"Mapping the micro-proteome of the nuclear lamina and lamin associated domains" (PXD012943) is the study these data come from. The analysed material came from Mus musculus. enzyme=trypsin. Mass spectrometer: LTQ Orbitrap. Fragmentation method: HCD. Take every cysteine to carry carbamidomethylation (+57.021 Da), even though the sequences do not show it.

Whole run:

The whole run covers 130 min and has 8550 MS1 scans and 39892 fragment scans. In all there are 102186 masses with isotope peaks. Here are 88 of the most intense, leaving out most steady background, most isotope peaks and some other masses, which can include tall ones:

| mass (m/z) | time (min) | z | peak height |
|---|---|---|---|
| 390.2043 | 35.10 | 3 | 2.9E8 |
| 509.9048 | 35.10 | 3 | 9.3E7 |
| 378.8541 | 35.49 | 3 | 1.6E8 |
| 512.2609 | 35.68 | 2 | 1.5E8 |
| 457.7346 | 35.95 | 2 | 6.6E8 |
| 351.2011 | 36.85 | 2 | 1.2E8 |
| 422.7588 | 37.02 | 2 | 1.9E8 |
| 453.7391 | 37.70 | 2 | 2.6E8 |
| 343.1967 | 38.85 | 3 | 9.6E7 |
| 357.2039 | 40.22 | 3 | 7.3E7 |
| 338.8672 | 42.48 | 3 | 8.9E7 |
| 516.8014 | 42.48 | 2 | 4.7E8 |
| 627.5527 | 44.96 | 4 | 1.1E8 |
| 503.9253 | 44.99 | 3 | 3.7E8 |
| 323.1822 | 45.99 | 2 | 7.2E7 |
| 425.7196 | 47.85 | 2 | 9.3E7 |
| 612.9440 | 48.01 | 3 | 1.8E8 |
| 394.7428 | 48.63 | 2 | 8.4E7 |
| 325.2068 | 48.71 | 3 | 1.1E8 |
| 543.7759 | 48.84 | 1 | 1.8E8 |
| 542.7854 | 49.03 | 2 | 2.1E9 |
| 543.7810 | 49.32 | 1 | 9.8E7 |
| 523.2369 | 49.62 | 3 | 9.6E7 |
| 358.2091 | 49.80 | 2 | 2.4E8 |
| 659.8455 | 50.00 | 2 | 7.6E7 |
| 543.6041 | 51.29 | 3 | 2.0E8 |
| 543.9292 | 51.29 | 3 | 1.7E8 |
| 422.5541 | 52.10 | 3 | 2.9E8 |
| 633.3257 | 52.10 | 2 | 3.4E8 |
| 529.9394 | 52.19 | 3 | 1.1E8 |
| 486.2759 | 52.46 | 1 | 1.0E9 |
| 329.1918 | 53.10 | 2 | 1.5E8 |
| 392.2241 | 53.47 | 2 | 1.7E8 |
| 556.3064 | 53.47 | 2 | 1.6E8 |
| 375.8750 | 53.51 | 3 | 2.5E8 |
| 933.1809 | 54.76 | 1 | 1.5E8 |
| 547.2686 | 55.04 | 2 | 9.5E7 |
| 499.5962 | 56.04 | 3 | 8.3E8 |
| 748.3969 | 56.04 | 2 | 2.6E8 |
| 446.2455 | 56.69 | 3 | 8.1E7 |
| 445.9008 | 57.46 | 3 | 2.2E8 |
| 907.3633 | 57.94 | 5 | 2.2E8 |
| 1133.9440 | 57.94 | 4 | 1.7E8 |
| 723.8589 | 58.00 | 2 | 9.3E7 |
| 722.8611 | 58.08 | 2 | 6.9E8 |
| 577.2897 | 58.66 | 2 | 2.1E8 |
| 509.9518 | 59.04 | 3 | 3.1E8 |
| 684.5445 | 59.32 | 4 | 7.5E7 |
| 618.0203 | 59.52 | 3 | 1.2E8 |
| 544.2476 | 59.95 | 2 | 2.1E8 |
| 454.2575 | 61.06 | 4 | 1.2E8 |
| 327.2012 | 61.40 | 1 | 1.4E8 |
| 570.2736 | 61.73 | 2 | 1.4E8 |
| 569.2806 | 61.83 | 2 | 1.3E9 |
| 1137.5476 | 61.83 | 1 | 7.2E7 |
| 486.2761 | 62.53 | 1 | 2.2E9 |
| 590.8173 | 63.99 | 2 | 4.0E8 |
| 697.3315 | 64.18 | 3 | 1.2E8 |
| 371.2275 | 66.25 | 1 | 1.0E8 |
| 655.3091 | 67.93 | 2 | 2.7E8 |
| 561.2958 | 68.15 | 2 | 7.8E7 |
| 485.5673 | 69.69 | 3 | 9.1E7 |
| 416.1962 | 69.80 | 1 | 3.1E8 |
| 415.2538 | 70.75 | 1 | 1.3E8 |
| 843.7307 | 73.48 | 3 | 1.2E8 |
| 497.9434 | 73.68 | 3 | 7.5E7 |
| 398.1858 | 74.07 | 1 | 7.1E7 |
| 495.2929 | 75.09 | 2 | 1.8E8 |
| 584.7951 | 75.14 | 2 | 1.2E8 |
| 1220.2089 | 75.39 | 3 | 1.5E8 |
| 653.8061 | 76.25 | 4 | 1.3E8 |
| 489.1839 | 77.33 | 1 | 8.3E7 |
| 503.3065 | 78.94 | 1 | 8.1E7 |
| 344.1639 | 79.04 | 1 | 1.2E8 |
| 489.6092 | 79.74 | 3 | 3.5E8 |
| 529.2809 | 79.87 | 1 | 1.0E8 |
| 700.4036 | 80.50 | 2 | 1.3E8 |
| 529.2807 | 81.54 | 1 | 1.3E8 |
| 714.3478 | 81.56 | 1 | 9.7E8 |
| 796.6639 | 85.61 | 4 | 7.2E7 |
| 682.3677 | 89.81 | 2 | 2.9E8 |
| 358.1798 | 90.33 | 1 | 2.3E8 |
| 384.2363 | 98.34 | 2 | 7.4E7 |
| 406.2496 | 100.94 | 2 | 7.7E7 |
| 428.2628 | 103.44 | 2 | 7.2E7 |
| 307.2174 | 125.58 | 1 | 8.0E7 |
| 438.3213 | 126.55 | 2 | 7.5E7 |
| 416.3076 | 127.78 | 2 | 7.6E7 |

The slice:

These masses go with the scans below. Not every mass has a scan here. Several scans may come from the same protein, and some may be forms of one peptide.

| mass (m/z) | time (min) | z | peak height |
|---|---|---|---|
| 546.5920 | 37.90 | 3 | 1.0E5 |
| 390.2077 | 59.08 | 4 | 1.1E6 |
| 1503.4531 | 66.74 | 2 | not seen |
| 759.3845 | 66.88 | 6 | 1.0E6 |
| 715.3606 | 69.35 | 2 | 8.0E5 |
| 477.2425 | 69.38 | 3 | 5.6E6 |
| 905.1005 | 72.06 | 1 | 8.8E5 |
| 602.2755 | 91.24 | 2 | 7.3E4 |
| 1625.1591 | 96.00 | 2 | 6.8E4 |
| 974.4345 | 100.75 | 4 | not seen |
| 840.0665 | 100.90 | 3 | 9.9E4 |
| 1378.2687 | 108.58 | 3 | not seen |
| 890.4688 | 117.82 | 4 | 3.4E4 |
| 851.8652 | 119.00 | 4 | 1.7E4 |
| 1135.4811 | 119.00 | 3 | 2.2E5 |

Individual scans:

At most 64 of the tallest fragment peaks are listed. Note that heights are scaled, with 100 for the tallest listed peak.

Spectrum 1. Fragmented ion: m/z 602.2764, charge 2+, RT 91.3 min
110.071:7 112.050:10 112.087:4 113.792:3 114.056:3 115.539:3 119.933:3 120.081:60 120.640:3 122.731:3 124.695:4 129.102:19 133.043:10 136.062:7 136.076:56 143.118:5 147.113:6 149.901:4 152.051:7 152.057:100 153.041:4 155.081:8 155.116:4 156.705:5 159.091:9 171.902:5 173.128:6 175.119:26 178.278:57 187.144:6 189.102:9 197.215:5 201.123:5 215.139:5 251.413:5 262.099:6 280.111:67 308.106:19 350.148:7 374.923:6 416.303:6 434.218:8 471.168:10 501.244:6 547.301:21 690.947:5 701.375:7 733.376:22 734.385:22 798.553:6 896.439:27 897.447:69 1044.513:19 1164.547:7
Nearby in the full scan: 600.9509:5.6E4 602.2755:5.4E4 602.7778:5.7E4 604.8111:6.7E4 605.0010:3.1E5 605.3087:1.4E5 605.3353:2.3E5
First choice: CFYWLMQR (very strong, 99%)
From: Actin-related protein 8 (Actr8, Q8R2S9)
What each peak is:
110.071 7 unassigned
112.050 10 unassigned
112.087 4 R-NH3 immonium
113.792 3 unassigned
114.056 3 unassigned
115.539 3 unassigned
119.933 3 unassigned
120.081 60 F immonium
120.640 3 unassigned
122.731 3 unassigned
124.695 4 unassigned
129.102 19 unassigned
133.043 10 a1
136.062 7 unassigned
136.076 56 Y immonium
143.118 5 unassigned
147.113 6 unassigned
149.901 4 unassigned
152.051 7 unassigned
152.057 100 unassigned
153.041 4 unassigned
155.081 8 unassigned
155.116 4 unassigned
156.705 5 unassigned
159.091 9 W immonium
171.902 5 unassigned
173.128 6 unassigned
175.119 26 y1
178.278 57 unassigned
187.144 6 unassigned
189.102 9 unassigned
197.215 5 unassigned
201.123 5 unassigned
215.139 5 unassigned
251.413 5 unassigned
262.099 6 unassigned
280.111 67 a2
308.106 19 b2
350.148 7 internal YW
374.923 6 unassigned
416.303 6 unassigned
434.218 8 y3
471.168 10 b3
501.244 6 unassigned
547.301 21 y4
690.947 5 unassigned
701.375 7 unassigned
733.376 22 y5
734.385 22 unassigned
798.553 6 unassigned
896.439 27 y6
897.447 69 unassigned
1044.513 19 unassigned
1164.547 7 unassigned

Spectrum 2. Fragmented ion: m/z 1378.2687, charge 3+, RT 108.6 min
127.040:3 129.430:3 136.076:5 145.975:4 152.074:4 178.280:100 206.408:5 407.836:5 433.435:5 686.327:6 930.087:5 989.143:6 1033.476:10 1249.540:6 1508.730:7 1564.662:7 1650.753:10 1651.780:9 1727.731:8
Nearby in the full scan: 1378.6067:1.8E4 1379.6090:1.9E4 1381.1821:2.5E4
First choice: TIDNQRVYDETTVDPNDEEVAYDEATDEFASYFNR via the M+1 peak (weak, 60%); else something unlisted (weak, 40%)
From: Ribosome production factor 1 (Rpf1, Q7TND5), if the peptide is right
What each peak is:
127.040 3 unassigned
129.430 3 unassigned
136.076 5 Y immonium
145.975 4 unassigned
152.074 4 unassigned
178.280 100 unassigned
206.408 5 unassigned
407.836 5 unassigned
433.435 5 unassigned
686.327 6 y5
930.087 5 unassigned
989.143 6 unassigned
1033.476 10 y8
1249.540 6 y10
1508.730 7 unassigned
1564.662 7 y13
1650.753 10 b14
1651.780 9 unassigned
1727.731 8 y14

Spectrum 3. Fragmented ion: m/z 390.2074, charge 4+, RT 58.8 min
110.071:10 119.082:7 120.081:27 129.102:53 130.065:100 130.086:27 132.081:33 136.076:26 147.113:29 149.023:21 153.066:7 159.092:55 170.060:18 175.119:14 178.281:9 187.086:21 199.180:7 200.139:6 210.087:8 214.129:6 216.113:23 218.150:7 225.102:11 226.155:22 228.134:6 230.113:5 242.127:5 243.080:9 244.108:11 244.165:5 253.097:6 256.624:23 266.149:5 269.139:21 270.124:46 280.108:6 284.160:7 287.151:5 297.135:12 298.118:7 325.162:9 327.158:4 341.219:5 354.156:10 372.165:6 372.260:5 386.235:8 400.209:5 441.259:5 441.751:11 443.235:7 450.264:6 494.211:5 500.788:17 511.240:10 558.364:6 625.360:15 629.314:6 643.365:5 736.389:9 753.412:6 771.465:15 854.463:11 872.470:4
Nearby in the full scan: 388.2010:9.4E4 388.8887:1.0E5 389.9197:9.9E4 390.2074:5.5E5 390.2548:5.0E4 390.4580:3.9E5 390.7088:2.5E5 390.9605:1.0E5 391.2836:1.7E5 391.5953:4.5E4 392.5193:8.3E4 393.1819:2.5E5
First choice: QWGWTQGRWPKK (very strong, 99%)
From: Large ribosomal subunit protein uL22 (Rpl17, Q9CPR4)
What each peak is:
110.071 10 unassigned
119.082 7 unassigned
120.081 27 unassigned
129.102 53 y1-H2O
130.065 100 unassigned
130.086 27 y1-NH3
132.081 33 unassigned
136.076 26 unassigned
147.113 29 y1
149.023 21 unassigned
153.066 7 unassigned
159.092 55 W immonium
170.060 18 unassigned
175.119 14 unassigned
178.281 9 unassigned
187.086 21 unassigned
199.180 7 unassigned
200.139 6 unassigned
210.087 8 unassigned
214.129 6 unassigned
216.113 23 unassigned
218.150 7 unassigned
225.102 11 unassigned
226.155 22 unassigned
228.134 6 unassigned
230.113 5 unassigned
242.127 5 unassigned
243.080 9 unassigned
244.108 11 unassigned
244.165 5 unassigned
253.097 6 unassigned
256.624 23 unassigned
266.149 5 unassigned
269.139 21 unassigned
270.124 46 unassigned
280.108 6 unassigned
284.160 7 unassigned
287.151 5 a2
297.135 12 b2-H2O
298.118 7 b2-NH3
325.162 9 unassigned
327.158 4 unassigned
341.219 5 unassigned
354.156 10 b3-H2O
372.165 6 b3
372.260 5 y3
386.235 8 y6 2+
400.209 5 internal GRW
441.259 5 unassigned
441.751 11 y7-NH3 2+
443.235 7 internal TQGR
450.264 6 y7 2+
494.211 5 unassigned
500.788 17 y8 2+
511.240 10 unassigned
558.364 6 unassigned
625.360 15 unassigned
629.314 6 unassigned
643.365 5 unassigned
736.389 9 unassigned
753.412 6 unassigned
771.465 15 y6
854.463 11 unassigned
872.470 4 unassigned

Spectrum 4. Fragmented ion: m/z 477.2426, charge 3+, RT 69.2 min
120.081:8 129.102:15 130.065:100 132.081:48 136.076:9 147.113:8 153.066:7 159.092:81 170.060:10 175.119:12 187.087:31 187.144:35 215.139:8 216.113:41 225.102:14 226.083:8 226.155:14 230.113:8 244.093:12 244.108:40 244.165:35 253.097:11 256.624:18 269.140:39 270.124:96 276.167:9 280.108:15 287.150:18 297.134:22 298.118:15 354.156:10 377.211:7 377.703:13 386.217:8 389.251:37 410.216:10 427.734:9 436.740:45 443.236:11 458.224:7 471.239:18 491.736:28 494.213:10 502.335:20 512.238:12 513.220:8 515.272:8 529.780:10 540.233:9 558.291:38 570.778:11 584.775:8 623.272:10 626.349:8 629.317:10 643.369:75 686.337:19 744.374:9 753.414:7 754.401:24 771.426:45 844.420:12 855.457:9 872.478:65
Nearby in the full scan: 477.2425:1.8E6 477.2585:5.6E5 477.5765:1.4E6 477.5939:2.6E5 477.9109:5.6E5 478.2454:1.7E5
Relative to scan 3, this peptide measures about 128.09 Da lighter. Recurring here: scan 3's y1. Shifted by that mass, divided by the ion's charge: scan 3's y3 to 244.165 (y2 here), y6 to 643.369 (y5 here), y7 2+ to 386.217 (y6 2+ here), y8 2+ to 436.740 (y7 2+ here).
First choice: QWGWTQGRWPK (very strong, 99%)
From: Large ribosomal subunit protein uL22 (Rpl17, Q9CPR4)
What each peak is:
120.081 8 unassigned
129.102 15 y1-H2O
130.065 100 unassigned
132.081 48 unassigned
136.076 9 unassigned
147.113 8 y1
153.066 7 unassigned
159.092 81 W immonium
170.060 10 unassigned
175.119 12 unassigned
187.087 31 unassigned
187.144 35 unassigned
215.139 8 unassigned
216.113 41 internal WG-CO
225.102 14 unassigned
226.083 8 unassigned
226.155 14 y2-H2O
230.113 8 internal TQ
244.093 12 unassigned
244.108 40 internal WG
244.165 35 y2
253.097 11 unassigned
256.624 18 unassigned
269.140 39 unassigned
270.124 96 unassigned
276.167 9 unassigned
280.108 15 unassigned
287.150 18 a2
297.134 22 b2-H2O
298.118 15 b2-NH3
354.156 10 b3-H2O
377.211 7 unassigned
377.703 13 y6-NH3 2+
386.217 8 y6 2+
389.251 37 unassigned
410.216 10 unassigned
427.734 9 y7-H2O 2+
436.740 45 y7 2+
443.236 11 internal TQGR
458.224 7 unassigned
471.239 18 precursor-H2O 3+
491.736 28 b8-H2O 2+
494.213 10 unassigned
502.335 20 unassigned
512.238 12 unassigned
513.220 8 unassigned
515.272 8 unassigned
529.780 10 y8 2+
540.233 9 b4-H2O
558.291 38 y9 2+
570.778 11 unassigned
584.775 8 b9-H2O 2+
623.272 10 unassigned
626.349 8 unassigned
629.317 10 unassigned
643.369 75 y5
686.337 19 unassigned
744.374 9 unassigned
753.414 7 unassigned
754.401 24 y6-NH3
771.426 45 y6
844.420 12 unassigned
855.457 9 unassigned
872.478 65 y7

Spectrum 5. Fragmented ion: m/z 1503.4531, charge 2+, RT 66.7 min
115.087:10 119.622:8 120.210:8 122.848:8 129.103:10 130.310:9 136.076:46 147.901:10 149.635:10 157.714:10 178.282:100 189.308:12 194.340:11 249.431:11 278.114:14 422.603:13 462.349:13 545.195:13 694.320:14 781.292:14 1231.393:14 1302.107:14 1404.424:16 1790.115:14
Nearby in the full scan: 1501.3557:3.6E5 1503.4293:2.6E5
First choice: no peptide assigned

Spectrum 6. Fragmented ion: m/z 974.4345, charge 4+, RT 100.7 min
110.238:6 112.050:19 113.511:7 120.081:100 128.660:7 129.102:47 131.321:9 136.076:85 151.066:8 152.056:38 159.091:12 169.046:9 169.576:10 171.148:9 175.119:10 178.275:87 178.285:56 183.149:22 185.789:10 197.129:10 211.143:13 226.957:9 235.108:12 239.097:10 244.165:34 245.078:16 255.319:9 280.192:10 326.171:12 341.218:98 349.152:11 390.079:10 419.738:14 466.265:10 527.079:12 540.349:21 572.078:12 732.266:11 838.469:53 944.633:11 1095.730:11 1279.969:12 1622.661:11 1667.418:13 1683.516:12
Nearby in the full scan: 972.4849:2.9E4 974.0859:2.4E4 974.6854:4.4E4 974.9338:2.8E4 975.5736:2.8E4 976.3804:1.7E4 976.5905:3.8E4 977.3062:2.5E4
First choice: not identified

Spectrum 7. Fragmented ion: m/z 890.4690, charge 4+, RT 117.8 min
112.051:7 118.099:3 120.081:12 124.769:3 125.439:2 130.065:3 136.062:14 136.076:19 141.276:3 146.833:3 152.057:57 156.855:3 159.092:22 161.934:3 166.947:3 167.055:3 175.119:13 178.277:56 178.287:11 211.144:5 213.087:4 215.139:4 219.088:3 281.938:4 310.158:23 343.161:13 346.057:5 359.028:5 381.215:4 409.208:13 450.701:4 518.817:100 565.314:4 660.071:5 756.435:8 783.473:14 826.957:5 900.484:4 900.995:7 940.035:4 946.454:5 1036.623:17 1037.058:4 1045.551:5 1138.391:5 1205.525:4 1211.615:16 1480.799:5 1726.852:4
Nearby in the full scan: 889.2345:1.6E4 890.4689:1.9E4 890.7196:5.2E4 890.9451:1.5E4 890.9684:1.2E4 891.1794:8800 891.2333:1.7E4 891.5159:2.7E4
First choice: no peptide assigned

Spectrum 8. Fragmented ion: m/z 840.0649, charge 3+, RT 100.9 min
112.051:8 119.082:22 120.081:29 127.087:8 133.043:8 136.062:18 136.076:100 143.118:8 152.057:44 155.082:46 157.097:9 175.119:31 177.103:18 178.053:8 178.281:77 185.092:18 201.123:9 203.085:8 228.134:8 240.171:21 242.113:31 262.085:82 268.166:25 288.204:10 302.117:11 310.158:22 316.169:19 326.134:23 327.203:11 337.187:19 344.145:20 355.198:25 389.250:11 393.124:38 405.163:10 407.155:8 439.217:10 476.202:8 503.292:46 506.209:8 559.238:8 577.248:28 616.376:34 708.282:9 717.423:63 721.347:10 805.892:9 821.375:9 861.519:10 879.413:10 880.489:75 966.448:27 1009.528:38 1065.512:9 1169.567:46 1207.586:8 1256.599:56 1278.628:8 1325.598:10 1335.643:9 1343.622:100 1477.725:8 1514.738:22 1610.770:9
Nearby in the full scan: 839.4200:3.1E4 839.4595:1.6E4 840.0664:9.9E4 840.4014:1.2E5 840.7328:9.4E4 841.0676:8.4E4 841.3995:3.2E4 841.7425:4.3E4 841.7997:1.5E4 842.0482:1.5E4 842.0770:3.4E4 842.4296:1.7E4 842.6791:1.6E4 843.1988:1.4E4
First choice: TCMIAMISPGISSCEYTLNTLR (very strong, 99%)
From: Kinesin-like protein KIF2C (Kif2c, Q922S8)
What each peak is:
112.051 8 unassigned
119.082 22 unassigned
120.081 29 unassigned
127.087 8 internal PG-CO
133.043 8 C(cam) immonium
136.062 18 unassigned
136.076 100 Y immonium
143.118 8 unassigned
152.057 44 unassigned
155.082 46 internal PG
157.097 9 internal SP-CO
175.119 31 y1
177.103 18 unassigned
178.053 8 unassigned
178.281 77 unassigned
185.092 18 internal SP
201.123 9 internal IS
203.085 8 internal AM
228.134 8 internal LN
240.171 21 unassigned
242.113 31 internal SPG
262.085 82 b2
268.166 25 internal PGI
288.204 10 y2
302.117 11 unassigned
310.158 22 unassigned
316.169 19 internal MIA
326.134 23 unassigned
327.203 11 unassigned
337.187 19 unassigned
344.145 20 unassigned
355.198 25 internal ISPG
389.250 11 y3
393.124 38 b3
405.163 10 internal CMI
407.155 8 unassigned
439.217 10 unassigned
476.202 8 internal CMIA
503.292 46 y4
506.209 8 b4
559.238 8 b5-H2O
577.248 28 b5
616.376 34 y5
708.282 9 b6
717.423 63 y6
721.347 10 unassigned
805.892 9 y14 2+
821.375 9 b7
861.519 10 unassigned
879.413 10 unassigned
880.489 75 y7
966.448 27 unassigned
1009.528 38 y8
1065.512 9 unassigned
1169.567 46 y9
1207.586 8 unassigned
1256.599 56 y10
1278.628 8 unassigned
1325.598 10 y11-H2O
1335.643 9 unassigned
1343.622 100 y11
1477.725 8 unassigned
1514.738 22 unassigned
1610.770 9 y14

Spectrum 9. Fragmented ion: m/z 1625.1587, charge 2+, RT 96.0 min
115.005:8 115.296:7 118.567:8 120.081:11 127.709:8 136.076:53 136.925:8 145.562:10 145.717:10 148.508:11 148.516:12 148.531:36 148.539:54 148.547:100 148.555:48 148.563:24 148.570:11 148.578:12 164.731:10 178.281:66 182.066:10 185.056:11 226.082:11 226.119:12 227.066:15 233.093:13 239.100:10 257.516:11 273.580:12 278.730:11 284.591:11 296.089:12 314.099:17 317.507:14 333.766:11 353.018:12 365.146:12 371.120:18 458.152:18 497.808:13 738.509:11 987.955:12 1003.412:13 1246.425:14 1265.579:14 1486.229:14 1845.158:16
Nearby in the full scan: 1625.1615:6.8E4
First choice: unknown

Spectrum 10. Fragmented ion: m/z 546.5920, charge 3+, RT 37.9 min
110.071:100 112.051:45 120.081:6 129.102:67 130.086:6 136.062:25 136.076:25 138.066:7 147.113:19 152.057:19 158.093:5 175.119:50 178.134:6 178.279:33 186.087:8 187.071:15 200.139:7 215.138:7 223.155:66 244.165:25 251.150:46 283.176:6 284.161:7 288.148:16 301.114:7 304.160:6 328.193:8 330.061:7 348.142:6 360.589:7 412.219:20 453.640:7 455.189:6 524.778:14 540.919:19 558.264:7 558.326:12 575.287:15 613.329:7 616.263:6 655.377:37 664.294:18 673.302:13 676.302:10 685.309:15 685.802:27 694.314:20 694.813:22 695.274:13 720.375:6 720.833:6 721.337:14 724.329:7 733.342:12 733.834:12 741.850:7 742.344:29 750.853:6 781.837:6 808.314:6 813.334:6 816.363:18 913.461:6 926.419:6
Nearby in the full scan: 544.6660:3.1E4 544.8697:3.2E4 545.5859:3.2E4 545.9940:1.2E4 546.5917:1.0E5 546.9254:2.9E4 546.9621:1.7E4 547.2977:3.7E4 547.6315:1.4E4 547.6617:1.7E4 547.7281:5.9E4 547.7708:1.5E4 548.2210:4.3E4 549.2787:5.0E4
First choice: HLYFACRDDRER (strong, 90%)
From: Golgi apparatus protein 1 (Glg1, Q61543)
What each peak is:
110.071 100 H immonium
112.051 45 unassigned
120.081 6 F immonium
129.102 67 unassigned
130.086 6 unassigned
136.062 25 unassigned
136.076 25 Y immonium
138.066 7 unassigned
147.113 19 unassigned
152.057 19 unassigned
158.093 5 y1-NH3
175.119 50 y1
178.134 6 unassigned
178.279 33 unassigned
186.087 8 unassigned
187.071 15 unassigned
200.139 7 unassigned
215.138 7 unassigned
223.155 66 a2
244.165 25 unassigned
251.150 46 b2
283.176 6 unassigned
284.161 7 unassigned
288.148 16 y4 2+
301.114 7 unassigned
304.160 6 y2
328.193 8 unassigned
330.061 7 unassigned
348.142 6 unassigned
360.589 7 unassigned
412.219 20 unassigned
453.640 7 unassigned
455.189 6 unassigned
524.778 14 unassigned
540.919 19 precursor-NH3 3+
558.264 7 y4-NH3
558.326 12 unassigned
575.287 15 y4
613.329 7 unassigned
616.263 6 unassigned
655.377 37 unassigned
664.294 18 unassigned
673.302 13 unassigned
676.302 10 unassigned
685.309 15 y10-H2O 2+
685.802 27 y10-NH3 2+
694.314 20 y10 2+
694.813 22 y10 2+ isotope
695.274 13 unassigned
720.375 6 unassigned
720.833 6 unassigned
721.337 14 unassigned
724.329 7 unassigned
733.342 12 unassigned
733.834 12 unassigned
741.850 7 y11-H2O 2+
742.344 29 y11-NH3 2+
750.853 6 y11 2+
781.837 6 unassigned
808.314 6 unassigned
813.334 6 unassigned
816.363 18 unassigned
913.461 6 unassigned
926.419 6 unassigned

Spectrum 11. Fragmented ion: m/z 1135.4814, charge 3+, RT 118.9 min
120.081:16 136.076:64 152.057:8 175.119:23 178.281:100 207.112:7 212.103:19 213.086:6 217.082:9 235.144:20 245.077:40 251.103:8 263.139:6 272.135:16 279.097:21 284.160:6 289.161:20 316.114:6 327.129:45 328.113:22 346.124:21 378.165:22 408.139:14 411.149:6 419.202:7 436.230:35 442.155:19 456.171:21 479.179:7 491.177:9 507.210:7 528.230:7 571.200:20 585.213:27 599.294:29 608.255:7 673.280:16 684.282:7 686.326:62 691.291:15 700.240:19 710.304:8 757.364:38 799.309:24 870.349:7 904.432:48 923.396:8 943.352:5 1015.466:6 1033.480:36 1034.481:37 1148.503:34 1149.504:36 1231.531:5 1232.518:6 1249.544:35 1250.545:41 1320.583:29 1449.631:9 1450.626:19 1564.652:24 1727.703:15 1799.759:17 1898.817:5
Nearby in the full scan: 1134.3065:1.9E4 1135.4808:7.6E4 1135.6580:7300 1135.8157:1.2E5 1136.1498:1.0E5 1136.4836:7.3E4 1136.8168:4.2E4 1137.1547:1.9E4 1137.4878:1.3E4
First choice: VYDETTVDPNDEEVAYDEATDEFASYFNR (very strong, 99%)
From: Ribosome production factor 1 (Rpf1, Q7TND5)
What each peak is:
120.081 16 F immonium
136.076 64 Y immonium
152.057 8 unassigned
175.119 23 y1
178.281 100 unassigned
207.112 7 unassigned
212.103 19 internal PN
213.086 6 internal DP
217.082 9 internal TD
235.144 20 a2
245.077 40 internal DE
251.103 8 internal SY
263.139 6 b2
272.135 16 y2-NH3
279.097 21 internal YD
284.160 6 unassigned
289.161 20 y2
316.114 6 internal DEA
327.129 45 internal DPN
328.113 22 internal DET-H2O
346.124 21 internal DET
378.165 22 b3
408.139 14 internal YDE
411.149 6 unassigned
419.202 7 y3-NH3
436.230 35 y3
442.155 19 internal DPND
456.171 21 internal PNDE
479.179 7 internal AYDE
491.177 9 unassigned
507.210 7 b4
528.230 7 unassigned
571.200 20 unassigned
585.213 27 internal PNDEE
599.294 29 y4
608.255 7 b5
673.280 16 unassigned
684.282 7 internal PNDEEV
686.326 62 y5
691.291 15 b6-H2O
700.240 19 unassigned
710.304 8 unassigned
757.364 38 y6
799.309 24 unassigned
870.349 7 unassigned
904.432 48 y7
923.396 8 b8
943.352 5 unassigned
1015.466 6 y8-H2O
1033.480 36 y8
1034.481 37 y8 isotope
1148.503 34 y9
1149.504 36 y9 isotope
1231.531 5 unassigned
1232.518 6 unassigned
1249.544 35 unassigned
1250.545 41 unassigned
1320.583 29 y11
1449.631 9 y12
1450.626 19 unassigned
1564.652 24 y13
1727.703 15 y14
1799.759 17 unassigned
1898.817 5 unassigned

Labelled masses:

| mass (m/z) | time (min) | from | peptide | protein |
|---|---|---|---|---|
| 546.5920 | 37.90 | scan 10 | HLYFACRDDRER | Glg1 |
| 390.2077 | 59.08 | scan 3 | QWGWTQGRWPKK | Rpl17 |
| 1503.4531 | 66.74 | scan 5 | unknown | - |
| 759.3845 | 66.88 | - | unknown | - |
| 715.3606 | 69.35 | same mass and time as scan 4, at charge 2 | QWGWTQGRWPK | Rpl17 |
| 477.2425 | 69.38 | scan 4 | QWGWTQGRWPK | Rpl17 |
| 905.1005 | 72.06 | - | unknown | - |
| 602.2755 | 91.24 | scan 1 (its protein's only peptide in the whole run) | CFYWLMQR | Actr8 (rests on one peptide) |
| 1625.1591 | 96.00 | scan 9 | unknown | - |
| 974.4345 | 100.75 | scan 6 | unknown | - |
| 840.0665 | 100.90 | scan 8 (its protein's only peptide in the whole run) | TCMIAMISPGISSCEYTLNTLR | Kif2c (rests on one peptide) |
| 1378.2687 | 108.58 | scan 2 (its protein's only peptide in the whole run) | TIDNQRVYDETTVDPNDEEVAYDEATDEFASYFNR via the M+1 peak (uncertain) | Rpf1, if the peptide is right (rests on one peptide) |
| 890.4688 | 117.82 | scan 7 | unknown | - |
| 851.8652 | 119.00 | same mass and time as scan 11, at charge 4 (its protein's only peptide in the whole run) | VYDETTVDPNDEEVAYDEATDEFASYFNR | Rpf1 (rests on one peptide) |
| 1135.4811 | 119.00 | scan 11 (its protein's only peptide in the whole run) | VYDETTVDPNDEEVAYDEATDEFASYFNR | Rpf1 (rests on one peptide) |

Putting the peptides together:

- Scans 3 and 4: 2 peptides of Large ribosomal subunit protein uL22 (Rpl17, Q9CPR4). These scans cover residues 75-86 of its 184 residues.